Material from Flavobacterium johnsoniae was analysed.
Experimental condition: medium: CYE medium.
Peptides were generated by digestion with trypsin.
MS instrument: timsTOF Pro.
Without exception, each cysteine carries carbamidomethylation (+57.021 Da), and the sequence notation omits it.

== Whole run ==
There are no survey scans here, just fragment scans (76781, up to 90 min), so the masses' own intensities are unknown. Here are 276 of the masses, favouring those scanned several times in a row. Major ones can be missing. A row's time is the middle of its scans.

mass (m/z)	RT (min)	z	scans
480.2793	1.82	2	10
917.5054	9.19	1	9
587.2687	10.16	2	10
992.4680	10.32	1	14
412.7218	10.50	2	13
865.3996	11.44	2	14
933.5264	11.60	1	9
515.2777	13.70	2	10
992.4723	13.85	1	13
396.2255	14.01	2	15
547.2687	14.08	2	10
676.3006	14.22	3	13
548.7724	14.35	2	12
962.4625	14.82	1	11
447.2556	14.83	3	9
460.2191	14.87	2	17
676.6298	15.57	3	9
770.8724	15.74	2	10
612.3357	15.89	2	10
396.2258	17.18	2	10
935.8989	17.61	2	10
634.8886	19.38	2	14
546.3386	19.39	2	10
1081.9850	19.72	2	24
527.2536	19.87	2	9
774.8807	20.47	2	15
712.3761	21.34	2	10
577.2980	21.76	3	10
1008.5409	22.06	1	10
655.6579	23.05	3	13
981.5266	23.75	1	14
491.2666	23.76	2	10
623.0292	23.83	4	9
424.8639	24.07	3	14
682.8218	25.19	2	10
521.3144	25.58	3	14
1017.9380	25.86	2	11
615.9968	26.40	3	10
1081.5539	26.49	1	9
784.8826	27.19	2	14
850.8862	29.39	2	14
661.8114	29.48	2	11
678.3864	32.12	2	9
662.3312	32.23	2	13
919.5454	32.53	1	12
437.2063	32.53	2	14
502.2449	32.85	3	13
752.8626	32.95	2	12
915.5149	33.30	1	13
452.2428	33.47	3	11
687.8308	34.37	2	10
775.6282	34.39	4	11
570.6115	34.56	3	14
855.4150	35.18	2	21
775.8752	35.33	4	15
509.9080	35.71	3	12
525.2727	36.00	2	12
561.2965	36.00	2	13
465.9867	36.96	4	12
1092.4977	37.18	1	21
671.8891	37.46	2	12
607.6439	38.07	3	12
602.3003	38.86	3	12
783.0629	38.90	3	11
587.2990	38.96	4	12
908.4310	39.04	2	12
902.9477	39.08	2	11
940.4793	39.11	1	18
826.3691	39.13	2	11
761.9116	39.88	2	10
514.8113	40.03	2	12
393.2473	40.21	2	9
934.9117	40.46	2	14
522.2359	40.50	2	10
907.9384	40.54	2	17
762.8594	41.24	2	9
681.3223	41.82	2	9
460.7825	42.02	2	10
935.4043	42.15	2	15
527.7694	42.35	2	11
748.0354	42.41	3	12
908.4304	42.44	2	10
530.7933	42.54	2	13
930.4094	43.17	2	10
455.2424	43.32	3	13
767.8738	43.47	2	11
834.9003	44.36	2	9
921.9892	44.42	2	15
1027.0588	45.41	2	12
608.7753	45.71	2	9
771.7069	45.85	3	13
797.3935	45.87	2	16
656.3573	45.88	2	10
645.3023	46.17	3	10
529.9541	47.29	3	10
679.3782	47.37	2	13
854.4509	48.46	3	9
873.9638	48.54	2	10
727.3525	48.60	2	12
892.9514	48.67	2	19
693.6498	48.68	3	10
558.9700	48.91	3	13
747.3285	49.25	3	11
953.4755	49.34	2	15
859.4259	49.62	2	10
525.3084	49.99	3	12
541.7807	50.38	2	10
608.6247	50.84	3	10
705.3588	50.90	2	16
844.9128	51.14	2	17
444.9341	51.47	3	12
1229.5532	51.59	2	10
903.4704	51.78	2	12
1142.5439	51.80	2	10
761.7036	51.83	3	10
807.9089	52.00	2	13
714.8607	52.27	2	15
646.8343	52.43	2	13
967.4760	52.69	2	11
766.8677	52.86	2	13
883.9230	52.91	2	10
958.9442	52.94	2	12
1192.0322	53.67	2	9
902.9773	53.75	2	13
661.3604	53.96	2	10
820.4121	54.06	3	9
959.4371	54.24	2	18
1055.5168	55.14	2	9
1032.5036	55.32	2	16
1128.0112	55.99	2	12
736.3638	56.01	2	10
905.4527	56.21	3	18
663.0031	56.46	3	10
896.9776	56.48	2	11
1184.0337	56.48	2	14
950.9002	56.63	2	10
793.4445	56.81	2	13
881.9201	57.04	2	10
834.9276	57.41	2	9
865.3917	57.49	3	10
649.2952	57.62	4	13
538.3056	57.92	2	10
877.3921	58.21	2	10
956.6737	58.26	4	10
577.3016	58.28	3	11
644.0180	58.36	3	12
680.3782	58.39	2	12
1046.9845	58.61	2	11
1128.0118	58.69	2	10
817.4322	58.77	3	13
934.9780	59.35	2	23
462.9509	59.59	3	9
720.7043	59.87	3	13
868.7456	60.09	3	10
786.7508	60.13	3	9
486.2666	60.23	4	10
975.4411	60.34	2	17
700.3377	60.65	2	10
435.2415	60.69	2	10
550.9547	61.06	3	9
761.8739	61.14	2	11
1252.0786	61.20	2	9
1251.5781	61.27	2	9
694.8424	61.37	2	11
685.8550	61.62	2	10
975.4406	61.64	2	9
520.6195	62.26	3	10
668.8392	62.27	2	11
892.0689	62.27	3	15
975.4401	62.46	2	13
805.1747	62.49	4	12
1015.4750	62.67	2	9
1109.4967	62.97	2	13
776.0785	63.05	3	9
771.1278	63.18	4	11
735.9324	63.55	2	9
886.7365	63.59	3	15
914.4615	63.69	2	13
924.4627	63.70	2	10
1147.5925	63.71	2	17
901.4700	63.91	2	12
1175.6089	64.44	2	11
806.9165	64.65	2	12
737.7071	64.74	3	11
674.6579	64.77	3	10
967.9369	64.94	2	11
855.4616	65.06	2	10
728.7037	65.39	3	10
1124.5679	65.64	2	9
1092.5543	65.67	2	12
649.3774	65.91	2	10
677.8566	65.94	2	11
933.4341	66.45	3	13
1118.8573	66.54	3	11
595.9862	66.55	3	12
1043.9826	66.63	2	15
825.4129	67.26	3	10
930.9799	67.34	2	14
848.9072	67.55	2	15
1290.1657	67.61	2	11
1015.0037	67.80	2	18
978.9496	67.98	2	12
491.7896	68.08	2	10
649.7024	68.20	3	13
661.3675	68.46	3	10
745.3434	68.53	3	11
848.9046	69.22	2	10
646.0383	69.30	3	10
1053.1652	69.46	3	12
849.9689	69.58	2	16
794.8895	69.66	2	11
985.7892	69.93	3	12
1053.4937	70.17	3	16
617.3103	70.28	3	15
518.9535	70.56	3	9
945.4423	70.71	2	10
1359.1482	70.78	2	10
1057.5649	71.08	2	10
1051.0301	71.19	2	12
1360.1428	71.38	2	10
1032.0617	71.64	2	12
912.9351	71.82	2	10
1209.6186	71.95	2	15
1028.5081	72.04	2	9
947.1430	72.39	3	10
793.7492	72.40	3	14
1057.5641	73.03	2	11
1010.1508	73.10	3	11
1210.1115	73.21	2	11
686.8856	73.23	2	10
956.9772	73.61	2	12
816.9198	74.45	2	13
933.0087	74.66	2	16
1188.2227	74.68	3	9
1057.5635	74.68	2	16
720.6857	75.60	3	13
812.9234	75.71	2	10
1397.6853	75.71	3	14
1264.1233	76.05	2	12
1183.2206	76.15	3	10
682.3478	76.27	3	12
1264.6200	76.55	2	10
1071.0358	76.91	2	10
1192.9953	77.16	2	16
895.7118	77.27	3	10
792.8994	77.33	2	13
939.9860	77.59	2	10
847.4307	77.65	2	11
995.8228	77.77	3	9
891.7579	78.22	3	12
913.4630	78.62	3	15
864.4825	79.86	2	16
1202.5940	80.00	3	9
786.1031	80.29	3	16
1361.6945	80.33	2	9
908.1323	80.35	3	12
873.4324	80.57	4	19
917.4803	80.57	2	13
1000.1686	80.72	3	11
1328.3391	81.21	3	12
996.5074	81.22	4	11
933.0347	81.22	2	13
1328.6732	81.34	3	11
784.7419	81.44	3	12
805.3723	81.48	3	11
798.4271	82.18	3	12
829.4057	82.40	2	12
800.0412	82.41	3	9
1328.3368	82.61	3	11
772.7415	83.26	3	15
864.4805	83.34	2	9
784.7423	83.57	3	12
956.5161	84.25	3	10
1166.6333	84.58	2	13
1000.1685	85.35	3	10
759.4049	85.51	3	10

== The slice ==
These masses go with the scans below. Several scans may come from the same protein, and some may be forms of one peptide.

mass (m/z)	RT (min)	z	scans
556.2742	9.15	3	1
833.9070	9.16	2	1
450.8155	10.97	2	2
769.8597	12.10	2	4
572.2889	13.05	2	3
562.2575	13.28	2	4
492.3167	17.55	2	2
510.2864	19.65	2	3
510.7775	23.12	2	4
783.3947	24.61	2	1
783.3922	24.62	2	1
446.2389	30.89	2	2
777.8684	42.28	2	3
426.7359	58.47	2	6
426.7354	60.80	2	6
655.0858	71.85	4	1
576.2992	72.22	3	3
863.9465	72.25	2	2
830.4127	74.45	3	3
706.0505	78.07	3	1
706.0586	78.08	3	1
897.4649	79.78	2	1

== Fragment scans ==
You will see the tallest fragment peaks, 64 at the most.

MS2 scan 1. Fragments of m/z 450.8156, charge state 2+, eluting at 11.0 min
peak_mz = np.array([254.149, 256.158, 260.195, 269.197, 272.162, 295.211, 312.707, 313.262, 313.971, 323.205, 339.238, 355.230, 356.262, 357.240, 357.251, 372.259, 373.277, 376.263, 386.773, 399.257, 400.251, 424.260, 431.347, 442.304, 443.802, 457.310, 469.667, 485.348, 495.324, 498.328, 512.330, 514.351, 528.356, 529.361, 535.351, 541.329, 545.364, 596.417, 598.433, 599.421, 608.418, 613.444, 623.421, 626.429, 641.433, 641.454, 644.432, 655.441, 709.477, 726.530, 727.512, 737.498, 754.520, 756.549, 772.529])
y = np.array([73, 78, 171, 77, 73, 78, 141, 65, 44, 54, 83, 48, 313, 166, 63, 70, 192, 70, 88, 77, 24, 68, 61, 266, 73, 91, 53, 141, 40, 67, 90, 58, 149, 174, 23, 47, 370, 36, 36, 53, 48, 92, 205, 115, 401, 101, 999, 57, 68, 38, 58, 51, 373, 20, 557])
Peptide: KKVTAILK (prob. 0.99)
Peaks accounted for: 644.432 (y6); 772.529 (y7); 641.433 (b6); 754.520 (b7); 545.364 (y5); 356.262 (b3); 442.304 (parent-NH3^2+); 623.421 (b6-H2O); 373.277 (y3); 260.195 (y2); 528.356 (b5); 312.707 (b6-NH3^2+); 626.429 (y6-H2O); 457.310 (b4); 386.773 (y7^2+); 339.238 (b3-NH3); 399.257 (internal TAIL); 254.149 (internal VTA-H2O); 272.162 (internal VTA); 737.498 (b7-NH3); 400.251 (internal KVTA)

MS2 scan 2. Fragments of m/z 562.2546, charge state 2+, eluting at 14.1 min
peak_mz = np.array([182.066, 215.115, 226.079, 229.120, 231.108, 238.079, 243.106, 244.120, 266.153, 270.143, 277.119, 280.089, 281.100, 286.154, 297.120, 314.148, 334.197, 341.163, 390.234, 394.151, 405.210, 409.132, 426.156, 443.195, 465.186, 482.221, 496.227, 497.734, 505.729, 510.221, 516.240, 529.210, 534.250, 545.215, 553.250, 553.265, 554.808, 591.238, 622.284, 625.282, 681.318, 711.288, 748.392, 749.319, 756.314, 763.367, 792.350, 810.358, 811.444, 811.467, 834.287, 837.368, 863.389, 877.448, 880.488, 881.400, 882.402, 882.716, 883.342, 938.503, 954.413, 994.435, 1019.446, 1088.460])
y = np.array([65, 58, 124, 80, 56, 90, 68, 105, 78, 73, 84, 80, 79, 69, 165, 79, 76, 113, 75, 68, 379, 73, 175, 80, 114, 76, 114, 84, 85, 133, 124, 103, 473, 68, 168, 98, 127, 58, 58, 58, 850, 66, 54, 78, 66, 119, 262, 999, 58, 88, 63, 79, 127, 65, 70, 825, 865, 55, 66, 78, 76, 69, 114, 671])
Peptide: NQAEFETER (prob. 0.99)
Peaks accounted for: 810.358 (y6); 882.402 (y7 M+1); 681.318 (y5); 881.400 (y7); 534.250 (y4); 405.210 (y3); 792.350 (y6-H2O); 426.156 (b4-NH3); 553.250 (parent-H2O^2+); 297.120 (b3-NH3); 863.389 (y7-H2O); 226.079 (b2-NH3); 516.240 (y4-H2O); 496.227 (y8-H2O^2+); 341.163 (y5^2+); 277.119 (internal EF); 443.195 (b4); 314.148 (b3); 286.154 (a3); 243.106 (b2); 215.115 (a2)

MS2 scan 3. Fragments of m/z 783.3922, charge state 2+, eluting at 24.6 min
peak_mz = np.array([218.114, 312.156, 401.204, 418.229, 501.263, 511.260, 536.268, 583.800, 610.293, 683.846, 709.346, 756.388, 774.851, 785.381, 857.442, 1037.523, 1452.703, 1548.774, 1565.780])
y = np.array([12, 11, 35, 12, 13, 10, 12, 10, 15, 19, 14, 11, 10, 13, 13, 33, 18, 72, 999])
Peptide: LSAEQKEAVNSFDK (prob. 0.90)
Peaks accounted for: 1565.780 (parent); 401.204 (b4); 1037.523 (y9); 1452.703 (y13); 610.293 (y5); 709.346 (y6); 857.442 (b8); 511.260 (b5-H2O)

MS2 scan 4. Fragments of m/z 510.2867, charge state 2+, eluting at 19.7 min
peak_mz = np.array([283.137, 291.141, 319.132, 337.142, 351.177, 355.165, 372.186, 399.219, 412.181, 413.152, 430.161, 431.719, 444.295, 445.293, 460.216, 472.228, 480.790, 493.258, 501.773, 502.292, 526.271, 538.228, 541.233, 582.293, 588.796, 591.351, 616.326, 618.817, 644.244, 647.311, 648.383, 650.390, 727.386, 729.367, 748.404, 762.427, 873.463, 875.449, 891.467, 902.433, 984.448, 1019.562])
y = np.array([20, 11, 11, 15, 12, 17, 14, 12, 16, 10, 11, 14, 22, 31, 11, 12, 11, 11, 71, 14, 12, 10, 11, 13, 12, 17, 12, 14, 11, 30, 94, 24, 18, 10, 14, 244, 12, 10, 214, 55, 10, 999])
Peptide: KENGFAVVR (prob. 0.99)
Peaks accounted for: 1019.562 (parent); 762.427 (y7); 891.467 (y8); 648.383 (y6); 501.773 (parent-NH3^2+); 647.311 (b6); 444.295 (y4); 355.165 (b3-NH3); 591.351 (y5); 412.181 (b4-NH3); 372.186 (b3); 873.463 (y8-H2O); 729.367 (b7-NH3)

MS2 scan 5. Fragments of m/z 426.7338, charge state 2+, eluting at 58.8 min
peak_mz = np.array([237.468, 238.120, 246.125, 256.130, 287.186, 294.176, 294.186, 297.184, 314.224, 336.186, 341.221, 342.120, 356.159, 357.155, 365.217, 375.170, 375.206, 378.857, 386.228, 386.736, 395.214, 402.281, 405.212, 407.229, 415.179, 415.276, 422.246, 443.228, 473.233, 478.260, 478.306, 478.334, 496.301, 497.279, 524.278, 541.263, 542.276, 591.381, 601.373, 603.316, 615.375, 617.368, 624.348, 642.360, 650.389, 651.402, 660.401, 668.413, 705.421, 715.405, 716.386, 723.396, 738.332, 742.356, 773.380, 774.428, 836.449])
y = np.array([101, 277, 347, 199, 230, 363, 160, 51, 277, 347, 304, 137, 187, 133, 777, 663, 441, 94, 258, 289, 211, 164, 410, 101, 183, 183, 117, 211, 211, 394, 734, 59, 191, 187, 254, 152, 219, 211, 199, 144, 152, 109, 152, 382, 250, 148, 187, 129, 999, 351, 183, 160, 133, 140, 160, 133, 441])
Peptide: M(+15.99)NILAFK (prob. 0.99)
Peaks accounted for: 705.421 (y6); 365.217 (y3); 478.306 (y4); 375.170 (b3); 642.360 (b6-CH4SO); 341.221 (internal NIL); 591.381 (y5); 294.186 (y2); 357.155 (b3-H2O)

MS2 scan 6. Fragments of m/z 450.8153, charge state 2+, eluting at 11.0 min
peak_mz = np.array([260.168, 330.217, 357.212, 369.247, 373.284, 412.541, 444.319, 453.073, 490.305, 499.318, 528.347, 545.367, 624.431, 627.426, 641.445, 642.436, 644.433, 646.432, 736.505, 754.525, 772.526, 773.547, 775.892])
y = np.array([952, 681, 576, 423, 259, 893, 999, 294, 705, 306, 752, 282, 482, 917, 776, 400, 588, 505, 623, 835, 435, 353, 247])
Same precursor as scan 1 and at about the same time. Shared peaks include that scan's b5, b6, b7, y3, y5, y6 and y7.
Peptide: KKVTAILK (prob. 0.99)
Peaks accounted for: 444.319 (y4); 754.525 (b7); 641.445 (b6); 528.347 (b5); 736.505 (b7-H2O); 644.433 (y6); 772.526 (y7); 369.247 (b7-NH3^2+); 545.367 (y5); 373.284 (y3)

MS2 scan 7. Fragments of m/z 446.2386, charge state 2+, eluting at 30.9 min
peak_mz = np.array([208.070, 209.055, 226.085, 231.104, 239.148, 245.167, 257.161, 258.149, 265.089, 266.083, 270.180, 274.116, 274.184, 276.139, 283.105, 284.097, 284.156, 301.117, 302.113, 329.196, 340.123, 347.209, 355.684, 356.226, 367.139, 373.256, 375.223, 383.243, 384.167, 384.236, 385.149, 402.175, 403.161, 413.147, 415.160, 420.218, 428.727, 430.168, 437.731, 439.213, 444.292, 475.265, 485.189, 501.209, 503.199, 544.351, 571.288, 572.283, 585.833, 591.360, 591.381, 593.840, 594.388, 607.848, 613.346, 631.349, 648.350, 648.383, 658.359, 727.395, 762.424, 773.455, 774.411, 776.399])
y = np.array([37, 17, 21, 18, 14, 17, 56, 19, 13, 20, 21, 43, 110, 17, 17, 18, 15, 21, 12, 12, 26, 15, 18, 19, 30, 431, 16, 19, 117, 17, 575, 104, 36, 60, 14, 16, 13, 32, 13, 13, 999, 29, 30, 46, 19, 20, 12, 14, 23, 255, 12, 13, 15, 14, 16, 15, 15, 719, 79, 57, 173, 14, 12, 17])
Against scan 4, the neutral mass is about 128.10 Da lighter. Recurring here: scan 4's y4, y5, y6 and y7.
Peptide: ENGFAVVR (prob. 0.99)
Peaks accounted for: 444.292 (y4); 648.383 (y6); 373.256 (y3); 591.360 (y5); 762.424 (y7); 274.184 (y2); 257.161 (y2-NH3); 501.209 (b5-H2O); 430.168 (b4-H2O); 301.117 (b3); 270.180 (internal AVV); 356.226 (y3-NH3); 283.105 (b3-H2O)

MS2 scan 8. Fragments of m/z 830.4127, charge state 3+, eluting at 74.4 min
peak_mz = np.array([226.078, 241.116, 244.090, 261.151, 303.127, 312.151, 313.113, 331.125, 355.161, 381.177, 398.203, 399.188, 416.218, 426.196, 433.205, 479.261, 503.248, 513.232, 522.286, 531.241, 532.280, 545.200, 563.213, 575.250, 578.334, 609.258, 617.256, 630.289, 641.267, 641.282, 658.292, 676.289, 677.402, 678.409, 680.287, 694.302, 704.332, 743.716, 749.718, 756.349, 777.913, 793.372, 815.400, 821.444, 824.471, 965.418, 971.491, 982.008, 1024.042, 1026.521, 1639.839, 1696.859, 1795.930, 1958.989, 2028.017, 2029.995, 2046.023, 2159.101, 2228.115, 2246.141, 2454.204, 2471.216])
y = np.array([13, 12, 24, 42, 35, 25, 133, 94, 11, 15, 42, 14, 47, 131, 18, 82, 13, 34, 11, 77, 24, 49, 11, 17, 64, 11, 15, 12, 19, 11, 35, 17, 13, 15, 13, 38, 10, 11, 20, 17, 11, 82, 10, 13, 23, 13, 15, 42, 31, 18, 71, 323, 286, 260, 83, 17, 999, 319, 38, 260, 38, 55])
Peptide: DGASISYVGSDENIKEFVVFANK (prob. 0.99)
Peaks accounted for: 2046.023 (y18); 1696.859 (y15); 2159.101 (y19); 1795.930 (y16); 2246.141 (y20); 1958.989 (y17); 313.113 (b4-H2O); 426.196 (b5-H2O); 331.125 (b4); 2028.017 (y18-H2O); 479.261 (y4); 793.372 (b8); 531.241 (b6); 1639.839 (y14); 578.334 (y5); 2228.115 (y20-H2O); 694.302 (b7); 513.232 (b6-H2O); 244.090 (b3); 824.471 (y7); 676.289 (b7-H2O); 971.491 (y17-NH3^2+); 677.402 (y6); 503.248 (a6); 226.078 (b3-H2O)

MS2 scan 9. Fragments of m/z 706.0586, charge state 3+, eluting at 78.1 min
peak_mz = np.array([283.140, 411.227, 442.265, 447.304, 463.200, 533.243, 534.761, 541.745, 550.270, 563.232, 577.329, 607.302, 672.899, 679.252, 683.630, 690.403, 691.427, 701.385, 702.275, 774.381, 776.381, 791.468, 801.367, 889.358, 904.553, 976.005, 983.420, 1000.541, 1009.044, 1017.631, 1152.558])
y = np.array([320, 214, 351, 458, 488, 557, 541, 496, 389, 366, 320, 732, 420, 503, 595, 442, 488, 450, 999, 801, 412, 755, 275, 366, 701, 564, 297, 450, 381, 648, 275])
Peptide: VLGKDM(+15.99)NPNNIITLMSVLK (prob. 0.90)
Peaks accounted for: 774.381 (b7); 791.468 (y7); 904.553 (y8); 1017.631 (y9); 541.745 (b10-NH3^2+); 1000.541 (y18-NH3^2+); 1009.044 (y18^2+); 442.265 (internal NIIT)

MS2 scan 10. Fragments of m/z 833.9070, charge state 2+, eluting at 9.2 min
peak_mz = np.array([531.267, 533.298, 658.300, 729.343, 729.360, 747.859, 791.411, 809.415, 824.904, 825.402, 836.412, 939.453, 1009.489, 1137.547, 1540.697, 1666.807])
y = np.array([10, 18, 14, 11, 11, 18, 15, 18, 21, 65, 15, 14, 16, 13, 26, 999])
Peptide: ATDKNQAEFETERK (prob. 0.90)
Peaks accounted for: 825.402 (parent-NH3^2+); 824.904 (parent-H2O^2+); 533.298 (y4); 809.415 (y6); 747.859 (y12^2+); 1009.489 (y8); 791.411 (y6-H2O); 658.300 (b6); 1137.547 (y9); 729.360 (b7)

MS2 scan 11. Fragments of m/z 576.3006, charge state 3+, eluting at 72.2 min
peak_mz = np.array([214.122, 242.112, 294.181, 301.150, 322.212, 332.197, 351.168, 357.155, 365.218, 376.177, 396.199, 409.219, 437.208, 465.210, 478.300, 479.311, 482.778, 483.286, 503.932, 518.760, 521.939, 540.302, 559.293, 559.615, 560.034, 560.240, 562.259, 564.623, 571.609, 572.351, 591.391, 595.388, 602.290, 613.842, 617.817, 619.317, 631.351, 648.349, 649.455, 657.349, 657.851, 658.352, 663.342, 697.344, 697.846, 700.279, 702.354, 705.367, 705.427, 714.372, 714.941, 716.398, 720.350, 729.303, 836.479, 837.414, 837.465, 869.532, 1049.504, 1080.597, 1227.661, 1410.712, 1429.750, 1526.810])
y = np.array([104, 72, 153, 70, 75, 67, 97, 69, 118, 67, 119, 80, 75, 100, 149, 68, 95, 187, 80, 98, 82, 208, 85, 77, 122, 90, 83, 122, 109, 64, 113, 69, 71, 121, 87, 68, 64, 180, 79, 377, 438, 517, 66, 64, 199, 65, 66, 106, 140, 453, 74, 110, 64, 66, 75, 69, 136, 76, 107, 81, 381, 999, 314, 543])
Relative to scan 5, this peptide measures about 874.43 Da heavier. Recurring here: that scan's y2, y3, y4, y5 and y6.
Peptide: EAVNSFDKMNILAFK (prob. 0.99)
Peaks accounted for: 1410.712 (y12-NH3); 1526.810 (y13); 658.352 (y11^2+ M+2); 714.372 (y12^2+); 657.851 (y11^2+ M+1); 657.349 (y11^2+); 540.302 (y9^2+); 648.349 (y11-H2O^2+); 294.181 (y2); 478.300 (y4); 705.427 (y6); 613.842 (y10^2+); 365.218 (y3); 591.391 (y5); 705.367 (y12-H2O^2+); 482.778 (y8^2+); 560.240 (b10-NH3^2+); 437.208 (b8-H2O^2+); 836.479 (y7); 301.150 (internal VNS); 332.197 (internal LAF)

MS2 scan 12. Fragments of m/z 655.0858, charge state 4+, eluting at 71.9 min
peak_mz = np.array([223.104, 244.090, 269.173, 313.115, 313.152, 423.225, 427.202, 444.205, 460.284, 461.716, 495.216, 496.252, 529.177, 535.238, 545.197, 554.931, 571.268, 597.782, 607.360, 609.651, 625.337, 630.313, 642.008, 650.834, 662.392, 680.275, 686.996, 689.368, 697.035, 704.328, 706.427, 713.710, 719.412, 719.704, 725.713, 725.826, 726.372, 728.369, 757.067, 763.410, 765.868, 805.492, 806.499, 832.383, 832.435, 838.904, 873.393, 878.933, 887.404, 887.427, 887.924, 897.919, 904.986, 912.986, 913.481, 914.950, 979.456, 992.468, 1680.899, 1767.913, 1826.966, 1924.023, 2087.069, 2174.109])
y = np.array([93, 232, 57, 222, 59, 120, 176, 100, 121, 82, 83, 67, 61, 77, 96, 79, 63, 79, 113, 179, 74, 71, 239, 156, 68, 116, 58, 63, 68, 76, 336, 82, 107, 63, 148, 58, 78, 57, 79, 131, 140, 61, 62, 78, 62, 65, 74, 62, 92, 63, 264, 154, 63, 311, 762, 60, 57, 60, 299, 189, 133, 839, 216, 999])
Against scan 8, this peptide measures about 128.10 Da heavier. Shared peaks include that scan's b3. Shifted by that mass: scan 8's y4 to 607.360 (y5 here), y5 to 706.427 (y6 here), y6 to 805.492 (y7 here), y14 to 1767.913 (y15 here), y16 to 1924.023 (y17 here).
Peptide: DGASISYVGSDENIKEFVVFANKK (prob. 0.90)
Peaks accounted for: 2174.109 (y19); 1924.023 (y17); 706.427 (y6); 912.986 (y16^2+); 1680.899 (y14); 642.008 (y17^3+); 244.090 (b3); 313.115 (b4-H2O); 2087.069 (y18); 1767.913 (y15); 650.834 (parent-NH3^4+); 897.919 (b17-H2O^2+); 460.284 (y4); 607.360 (y5); 444.205 (b5); 832.383 (b9-H2O); 806.499 (y7 M+1); 832.435 (y14-NH3^2+); 805.492 (y7); 269.173 (y7^3+)

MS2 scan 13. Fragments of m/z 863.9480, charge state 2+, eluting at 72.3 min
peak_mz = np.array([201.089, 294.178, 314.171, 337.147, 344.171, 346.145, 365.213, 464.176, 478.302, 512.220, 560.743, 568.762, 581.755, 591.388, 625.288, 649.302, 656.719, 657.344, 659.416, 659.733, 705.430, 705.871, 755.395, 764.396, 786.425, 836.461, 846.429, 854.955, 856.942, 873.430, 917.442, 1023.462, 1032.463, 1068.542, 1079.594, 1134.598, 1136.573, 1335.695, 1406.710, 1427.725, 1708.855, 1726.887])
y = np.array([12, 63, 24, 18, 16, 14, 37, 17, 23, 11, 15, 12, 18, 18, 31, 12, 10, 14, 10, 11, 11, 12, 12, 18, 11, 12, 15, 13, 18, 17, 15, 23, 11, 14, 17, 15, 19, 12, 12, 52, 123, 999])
The same neutral mass as scan 11, in a different charge state and at about the same time. The peaks in common include scan 11's y2, y3, y4, y5, y6, y7 and y11^2+.
Peptide: EAVNSFDKMNILAFK (prob. 0.99)
Peaks accounted for: 1726.887 (parent); 294.178 (y2); 1427.725 (y12); 365.213 (y3); 625.288 (b11^2+); 478.302 (y4); 591.388 (y5); 1079.594 (y9); 657.344 (y11^2+); 854.955 (parent-H2O^2+); 755.395 (y13-NH3^2+); 836.461 (y7); 201.089 (b2); 568.762 (b10^2+); 705.871 (y12-NH3^2+); 705.430 (y6)

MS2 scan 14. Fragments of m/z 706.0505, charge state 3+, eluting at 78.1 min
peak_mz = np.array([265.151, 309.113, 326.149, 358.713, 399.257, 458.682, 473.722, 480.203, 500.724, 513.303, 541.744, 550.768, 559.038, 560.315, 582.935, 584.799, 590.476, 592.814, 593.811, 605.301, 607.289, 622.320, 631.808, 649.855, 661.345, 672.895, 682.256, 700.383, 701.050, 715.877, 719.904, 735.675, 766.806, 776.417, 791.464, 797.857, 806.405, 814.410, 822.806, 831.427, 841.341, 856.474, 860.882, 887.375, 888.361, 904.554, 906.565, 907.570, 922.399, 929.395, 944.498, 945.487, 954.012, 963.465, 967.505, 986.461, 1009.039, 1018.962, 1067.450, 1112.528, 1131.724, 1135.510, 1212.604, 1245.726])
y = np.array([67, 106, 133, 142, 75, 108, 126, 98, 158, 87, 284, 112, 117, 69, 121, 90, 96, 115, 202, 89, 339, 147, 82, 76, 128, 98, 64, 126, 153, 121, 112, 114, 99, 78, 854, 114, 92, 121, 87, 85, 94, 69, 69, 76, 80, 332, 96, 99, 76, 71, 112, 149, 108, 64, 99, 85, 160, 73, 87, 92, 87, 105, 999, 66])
The same precursor as scan 9 and at about the same time. Recurring here: scan 9's y7, y8 and y18^2+.
Peptide: VLGKDM(+15.99)NPNNIITLMSVLK (prob. 0.90)
Peaks accounted for: 1212.604 (b11); 791.464 (y7); 904.554 (y8); 1009.039 (y18^2+); 700.383 (parent-NH3^3+); 719.904 (y13-H2O^2+); 513.303 (b5); 560.315 (y5-NH3); 1245.726 (y11)

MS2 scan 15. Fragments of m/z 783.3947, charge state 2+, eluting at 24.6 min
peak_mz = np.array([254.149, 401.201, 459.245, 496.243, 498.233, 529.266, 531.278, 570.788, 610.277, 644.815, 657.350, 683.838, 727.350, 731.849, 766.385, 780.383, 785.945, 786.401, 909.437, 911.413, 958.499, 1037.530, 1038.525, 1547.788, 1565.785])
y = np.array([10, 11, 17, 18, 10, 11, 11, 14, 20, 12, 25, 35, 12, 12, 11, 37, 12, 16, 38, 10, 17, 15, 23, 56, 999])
Peptide: LSAEQKEAVNSFDK (prob. 0.90)
Peaks accounted for: 1565.785 (parent); 909.437 (y8); 780.383 (y7); 657.350 (b6); 610.277 (y5); 496.243 (y4); 786.401 (b7); 1037.530 (y9); 570.788 (b11-NH3^2+); 401.201 (b4); 529.266 (b5); 254.149 (b3-H2O)

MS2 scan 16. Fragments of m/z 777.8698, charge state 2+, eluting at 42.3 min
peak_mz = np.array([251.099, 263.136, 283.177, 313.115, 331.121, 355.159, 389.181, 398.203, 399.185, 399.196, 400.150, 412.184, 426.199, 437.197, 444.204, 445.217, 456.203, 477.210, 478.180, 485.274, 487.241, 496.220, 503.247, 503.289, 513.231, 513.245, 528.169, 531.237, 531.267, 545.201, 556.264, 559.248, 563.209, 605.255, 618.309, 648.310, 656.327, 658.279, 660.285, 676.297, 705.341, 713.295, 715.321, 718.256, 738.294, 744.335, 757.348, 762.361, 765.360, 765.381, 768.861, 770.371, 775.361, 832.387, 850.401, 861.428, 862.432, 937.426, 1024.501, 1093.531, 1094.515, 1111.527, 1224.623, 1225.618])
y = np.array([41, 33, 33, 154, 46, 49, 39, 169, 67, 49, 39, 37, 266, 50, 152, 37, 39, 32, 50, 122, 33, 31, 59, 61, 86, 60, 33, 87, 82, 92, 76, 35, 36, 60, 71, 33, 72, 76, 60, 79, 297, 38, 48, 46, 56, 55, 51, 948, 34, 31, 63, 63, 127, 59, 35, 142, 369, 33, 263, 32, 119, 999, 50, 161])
Against scan 8, this peptide measures about 934.49 Da lighter. The peaks in common include that scan's b4 and b6. Moved by the same mass: scan 8's y14 to 705.341 (y6 here), y15 to 762.361 (y7 here), y16 to 861.428 (y8 here), y17 to 1024.501 (y9 here), y18 to 1111.527 (y10 here).
Peptide: DGASISYVGSDENIK (prob. 0.99)
Peaks accounted for: 1111.527 (y10); 762.361 (y7); 705.341 (y6); 426.199 (b5-H2O); 1024.501 (y9); 313.115 (b4-H2O); 444.204 (b5); 861.428 (y8); 775.361 (b8-H2O); 485.274 (y4-H2O); 1094.515 (y10-NH3); 531.237 (b6); 513.231 (b6-H2O); 676.297 (b7-H2O); 556.264 (y10^2+); 656.327 (y12^2+); 618.309 (y5); 768.861 (parent-H2O^2+); 503.289 (y4); 832.387 (b9-H2O); 503.247 (a6); 1224.623 (y11); 331.121 (b4); 850.401 (b9); 937.426 (b10); 1093.531 (y10-H2O)

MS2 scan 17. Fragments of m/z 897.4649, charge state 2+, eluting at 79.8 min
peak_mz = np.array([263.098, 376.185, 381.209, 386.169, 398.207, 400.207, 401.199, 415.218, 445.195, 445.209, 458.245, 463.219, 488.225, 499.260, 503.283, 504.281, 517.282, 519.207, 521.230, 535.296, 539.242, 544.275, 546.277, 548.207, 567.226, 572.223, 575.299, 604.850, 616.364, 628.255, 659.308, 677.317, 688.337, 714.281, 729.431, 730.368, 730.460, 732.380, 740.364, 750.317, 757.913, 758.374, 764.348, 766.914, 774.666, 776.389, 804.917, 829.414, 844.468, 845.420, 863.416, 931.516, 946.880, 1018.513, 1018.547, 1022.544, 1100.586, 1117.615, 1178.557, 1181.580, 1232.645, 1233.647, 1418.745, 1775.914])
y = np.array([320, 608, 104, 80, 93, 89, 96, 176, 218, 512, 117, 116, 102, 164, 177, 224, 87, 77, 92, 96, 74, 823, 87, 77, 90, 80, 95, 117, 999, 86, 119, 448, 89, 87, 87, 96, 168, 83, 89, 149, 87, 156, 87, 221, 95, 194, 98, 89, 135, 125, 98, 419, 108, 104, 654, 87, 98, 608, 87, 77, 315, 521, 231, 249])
Peptide: DFISVDVSSDILNLEK (prob. 0.99)
Peaks accounted for: 616.364 (y5); 544.275 (b5-H2O); 1018.547 (y9); 376.185 (b3); 1117.615 (y10); 445.209 (b4-H2O); 677.317 (b6); 931.516 (y8); 263.098 (b2); 1232.645 (y11); 1418.745 (y13); 776.389 (b7); 503.283 (y4); 415.218 (internal ISVD); 758.374 (b7-H2O); 844.468 (y7); 845.420 (b8-H2O); 659.308 (b6-H2O); 463.219 (b4); 863.416 (b8); 1100.586 (y10-NH3); 757.913 (y14-NH3^2+); 1178.557 (b11)

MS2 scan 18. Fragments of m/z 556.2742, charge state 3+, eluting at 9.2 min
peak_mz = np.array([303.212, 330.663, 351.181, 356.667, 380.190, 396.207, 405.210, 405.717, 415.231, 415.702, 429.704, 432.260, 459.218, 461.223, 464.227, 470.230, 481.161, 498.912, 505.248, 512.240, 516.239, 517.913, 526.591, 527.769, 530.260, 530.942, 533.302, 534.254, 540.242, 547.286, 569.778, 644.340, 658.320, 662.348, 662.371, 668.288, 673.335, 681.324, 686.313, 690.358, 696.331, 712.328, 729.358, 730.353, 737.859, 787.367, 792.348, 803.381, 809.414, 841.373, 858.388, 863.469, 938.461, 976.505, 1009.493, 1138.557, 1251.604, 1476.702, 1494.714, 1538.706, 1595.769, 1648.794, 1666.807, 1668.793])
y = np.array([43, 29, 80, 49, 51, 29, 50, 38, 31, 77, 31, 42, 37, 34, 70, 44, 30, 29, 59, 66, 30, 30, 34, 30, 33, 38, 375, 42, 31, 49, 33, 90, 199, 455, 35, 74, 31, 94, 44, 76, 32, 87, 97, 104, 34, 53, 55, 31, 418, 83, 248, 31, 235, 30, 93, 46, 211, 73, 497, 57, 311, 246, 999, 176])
The same neutral mass as scan 10, at another charge and at about the same time. Shared peaks include that scan's b7, y4, y6 and y8.
Peptide: ATDKNQAEFETERK (prob. 0.99)
Peaks accounted for: 1666.807 (parent); 1494.714 (y12); 662.348 (y5); 809.414 (y6); 533.302 (y4); 1595.769 (y13); 858.388 (b8); 938.461 (y7); 1251.604 (y10); 658.320 (b6); 729.358 (b7); 1009.493 (y8); 644.340 (y5-H2O); 712.328 (b7-NH3); 841.373 (b8-NH3); 690.358 (y11^2+); 1476.702 (y12-H2O); 512.240 (b5-H2O); 505.248 (y8^2+); 405.210 (y6^2+); 356.667 (b7-NH3^2+); 303.212 (y2); 432.260 (y3); 459.218 (internal TDKN); 461.223 (y7-NH3^2+); 530.260 (b5); 415.231 (y3-NH3); 429.704 (b8^2+); 516.239 (internal ETER); 498.912 (y12^3+); 396.207 (y6-H2O^2+)

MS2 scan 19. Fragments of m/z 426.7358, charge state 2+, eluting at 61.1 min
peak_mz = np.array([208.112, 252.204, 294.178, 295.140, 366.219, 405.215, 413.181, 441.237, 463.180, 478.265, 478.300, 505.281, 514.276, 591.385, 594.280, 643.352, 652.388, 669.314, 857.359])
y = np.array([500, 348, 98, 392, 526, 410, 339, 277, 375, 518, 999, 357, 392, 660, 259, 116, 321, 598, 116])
The same precursor as scan 5, but 2 min later. The peaks in common include scan 5's y2, y4 and y5.
Peptide: M(+15.99)NILAFK (prob. 0.98)
Peaks accounted for: 478.300 (y4); 591.385 (y5); 294.178 (y2)

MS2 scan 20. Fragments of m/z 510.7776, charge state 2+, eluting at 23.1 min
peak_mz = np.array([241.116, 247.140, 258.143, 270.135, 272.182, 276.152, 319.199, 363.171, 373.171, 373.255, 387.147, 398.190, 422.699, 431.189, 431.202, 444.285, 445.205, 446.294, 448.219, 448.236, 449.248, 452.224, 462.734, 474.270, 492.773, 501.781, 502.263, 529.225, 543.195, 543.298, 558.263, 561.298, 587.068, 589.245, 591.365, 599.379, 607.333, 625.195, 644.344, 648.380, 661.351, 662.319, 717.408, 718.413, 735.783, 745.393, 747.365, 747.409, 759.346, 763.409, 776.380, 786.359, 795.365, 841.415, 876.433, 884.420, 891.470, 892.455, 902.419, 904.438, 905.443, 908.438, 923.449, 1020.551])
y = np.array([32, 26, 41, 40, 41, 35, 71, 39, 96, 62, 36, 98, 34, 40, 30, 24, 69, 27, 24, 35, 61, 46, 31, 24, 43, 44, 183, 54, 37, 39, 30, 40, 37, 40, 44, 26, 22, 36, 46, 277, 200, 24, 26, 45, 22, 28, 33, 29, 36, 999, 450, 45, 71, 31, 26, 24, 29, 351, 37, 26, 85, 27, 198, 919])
Relative to scan 4, the neutral mass is about 0.98 Da heavier. Shared peaks include that scan's y4, y5 and y6. Shifted by that mass: that scan's b3 to 373.171, y7 to 763.409, y8 to 892.455.
Peptide: KEN(+0.98)GFAVVR (prob. 0.99)
Peaks accounted for: 763.409 (y7); 1020.551 (parent); 892.455 (y8); 648.380 (y6); 502.263 (parent-NH3^2+); 373.171 (b3); 373.255 (y3); 591.365 (y5); 258.143 (b2); 747.365 (b7); 241.116 (b2-NH3); 444.285 (y4)

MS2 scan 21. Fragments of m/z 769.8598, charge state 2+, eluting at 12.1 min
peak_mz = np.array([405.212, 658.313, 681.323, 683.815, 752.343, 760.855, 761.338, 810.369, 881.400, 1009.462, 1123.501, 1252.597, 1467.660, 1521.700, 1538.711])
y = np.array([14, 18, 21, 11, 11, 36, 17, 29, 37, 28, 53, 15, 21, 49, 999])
Against scan 10, this peptide measures about 128.09 Da lighter. The peaks in common include that scan's b6. Shifted by that mass, divided by the ion's charge: that scan's y4 to 405.212 (y3 here), y6 to 681.323 (y5 here), y8 to 881.400 (y7 here), y9 to 1009.462 (y8 here), y12^2+ to 683.815 (y11^2+ here).
Peptide: ATDKNQAEFETER (prob. 0.99)
Peaks accounted for: 1538.711 (parent); 1123.501 (y9); 881.400 (y7); 760.855 (parent-H2O^2+); 810.369 (y6); 1009.462 (y8); 1467.660 (y12); 681.323 (y5); 658.313 (b6); 761.338 (parent-NH3^2+); 405.212 (y3); 683.815 (y11^2+)

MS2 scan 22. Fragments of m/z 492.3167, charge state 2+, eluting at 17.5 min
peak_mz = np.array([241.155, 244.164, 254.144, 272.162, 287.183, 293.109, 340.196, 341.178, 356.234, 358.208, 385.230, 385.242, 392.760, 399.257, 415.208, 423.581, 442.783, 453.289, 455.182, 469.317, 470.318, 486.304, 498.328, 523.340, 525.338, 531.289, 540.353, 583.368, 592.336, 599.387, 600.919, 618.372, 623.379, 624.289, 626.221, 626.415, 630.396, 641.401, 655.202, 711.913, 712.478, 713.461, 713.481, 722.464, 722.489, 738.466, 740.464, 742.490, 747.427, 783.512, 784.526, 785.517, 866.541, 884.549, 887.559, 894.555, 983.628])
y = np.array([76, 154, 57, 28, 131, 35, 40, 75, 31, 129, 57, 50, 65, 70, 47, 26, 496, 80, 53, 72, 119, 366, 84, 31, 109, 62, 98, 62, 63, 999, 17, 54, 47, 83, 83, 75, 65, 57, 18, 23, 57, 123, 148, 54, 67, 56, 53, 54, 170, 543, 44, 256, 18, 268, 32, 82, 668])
Peptide: VTAILKNPK (prob. 0.99)
Peaks accounted for: 599.387 (y5); 983.628 (parent); 783.512 (y7); 442.783 (y8^2+); 486.304 (y4); 884.549 (y8); 244.164 (y2); 358.208 (y3); 498.328 (b5); 341.178 (y3-NH3); 626.415 (b6); 399.257 (internal TAIL); 712.478 (y6); 722.464 (b7-H2O); 740.464 (b7); 385.242 (b4); 340.196 (y3-H2O); 272.162 (b3); 866.541 (y8-H2O)

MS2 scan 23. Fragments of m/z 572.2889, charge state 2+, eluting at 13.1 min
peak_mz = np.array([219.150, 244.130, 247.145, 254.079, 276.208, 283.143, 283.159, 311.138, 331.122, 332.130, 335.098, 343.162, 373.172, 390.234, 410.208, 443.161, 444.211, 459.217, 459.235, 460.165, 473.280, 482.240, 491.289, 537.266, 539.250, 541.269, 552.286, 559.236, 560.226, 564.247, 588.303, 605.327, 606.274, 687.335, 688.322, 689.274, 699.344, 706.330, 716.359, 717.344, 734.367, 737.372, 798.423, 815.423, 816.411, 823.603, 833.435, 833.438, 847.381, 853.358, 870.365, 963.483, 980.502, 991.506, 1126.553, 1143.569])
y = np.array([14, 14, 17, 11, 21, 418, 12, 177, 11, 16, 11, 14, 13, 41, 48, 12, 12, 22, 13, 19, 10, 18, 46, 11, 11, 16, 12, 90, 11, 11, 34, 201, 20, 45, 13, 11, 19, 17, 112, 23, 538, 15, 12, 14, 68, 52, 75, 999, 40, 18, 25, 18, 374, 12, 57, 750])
Peptide: YFVENTDKK (prob. 0.99)
Peaks accounted for: 1143.569 (parent); 734.367 (y6); 283.143 (a2); 980.502 (y8); 605.327 (y5); 311.138 (b2); 716.359 (y6-H2O); 833.435 (y7); 816.411 (y7-NH3); 410.208 (b3); 390.234 (y3); 588.303 (y5-NH3); 717.344 (y6-NH3); 459.217 (internal NTDK); 460.165 (internal ENTD); 482.240 (y8-NH3^2+); 963.483 (y8-NH3); 247.145 (internal FV); 219.150 (internal FV-CO); 815.423 (y7-H2O); 244.130 (internal DK); 343.162 (internal VEN); 444.211 (internal VENT); 331.122 (internal NTD); 539.250 (b4)

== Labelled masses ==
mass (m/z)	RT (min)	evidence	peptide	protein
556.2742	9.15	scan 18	ATDKNQAEFETERK	Hypothetical lipoprotein (A5FNT5)
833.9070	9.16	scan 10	ATDKNQAEFETERK	Hypothetical lipoprotein (A5FNT5)
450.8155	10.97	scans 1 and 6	KKVTAILK	Hypothetical lipoprotein (A5FNT5)
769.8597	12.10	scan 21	ATDKNQAEFETER	Hypothetical lipoprotein (A5FNT5)
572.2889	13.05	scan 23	YFVENTDKK	Hypothetical lipoprotein (A5FNT5)
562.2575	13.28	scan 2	NQAEFETER	Hypothetical lipoprotein (A5FNT5)
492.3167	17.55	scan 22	VTAILKNPK	Hypothetical lipoprotein (A5FNT5)
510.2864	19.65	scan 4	KENGFAVVR	Hypothetical lipoprotein (A5FNT5)
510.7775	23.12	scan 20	KEN(+0.98)GFAVVR	Hypothetical lipoprotein (A5FNT5)
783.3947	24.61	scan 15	LSAEQKEAVNSFDK	Hypothetical lipoprotein (A5FNT5)
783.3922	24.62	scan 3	LSAEQKEAVNSFDK	Hypothetical lipoprotein (A5FNT5)
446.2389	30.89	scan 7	ENGFAVVR	Hypothetical lipoprotein (A5FNT5)
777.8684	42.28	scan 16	DGASISYVGSDENIK	Hypothetical lipoprotein (A5FNT5)
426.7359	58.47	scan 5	M(+15.99)NILAFK	Hypothetical lipoprotein (A5FNT5)
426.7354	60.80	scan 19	M(+15.99)NILAFK	Hypothetical lipoprotein (A5FNT5)
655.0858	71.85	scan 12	DGASISYVGSDENIKEFVVFANKK	Hypothetical lipoprotein (A5FNT5)
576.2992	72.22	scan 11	EAVNSFDKMNILAFK	Hypothetical lipoprotein (A5FNT5)
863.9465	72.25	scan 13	EAVNSFDKMNILAFK	Hypothetical lipoprotein (A5FNT5)
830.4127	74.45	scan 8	DGASISYVGSDENIKEFVVFANK	Hypothetical lipoprotein (A5FNT5)
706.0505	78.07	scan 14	VLGKDM(+15.99)NPNNIITLMSVLK	Hypothetical lipoprotein (A5FNT5)
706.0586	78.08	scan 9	VLGKDM(+15.99)NPNNIITLMSVLK	Hypothetical lipoprotein (A5FNT5)
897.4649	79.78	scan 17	DFISVDVSSDILNLEK	Hypothetical lipoprotein (A5FNT5)

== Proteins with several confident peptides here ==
- Scans 1, 2, 3, 4, 5, 6, 7, 8, 9, 10, 11, 12, 13, 14, 15, 16, 17, 18, 19, 20, 21, 22 and 23: 16 peptides of Hypothetical lipoprotein (Fjoh_0097, A5FNT5). These scans cover residues 28-52, 55-99 and 111-161 of its 179 residues.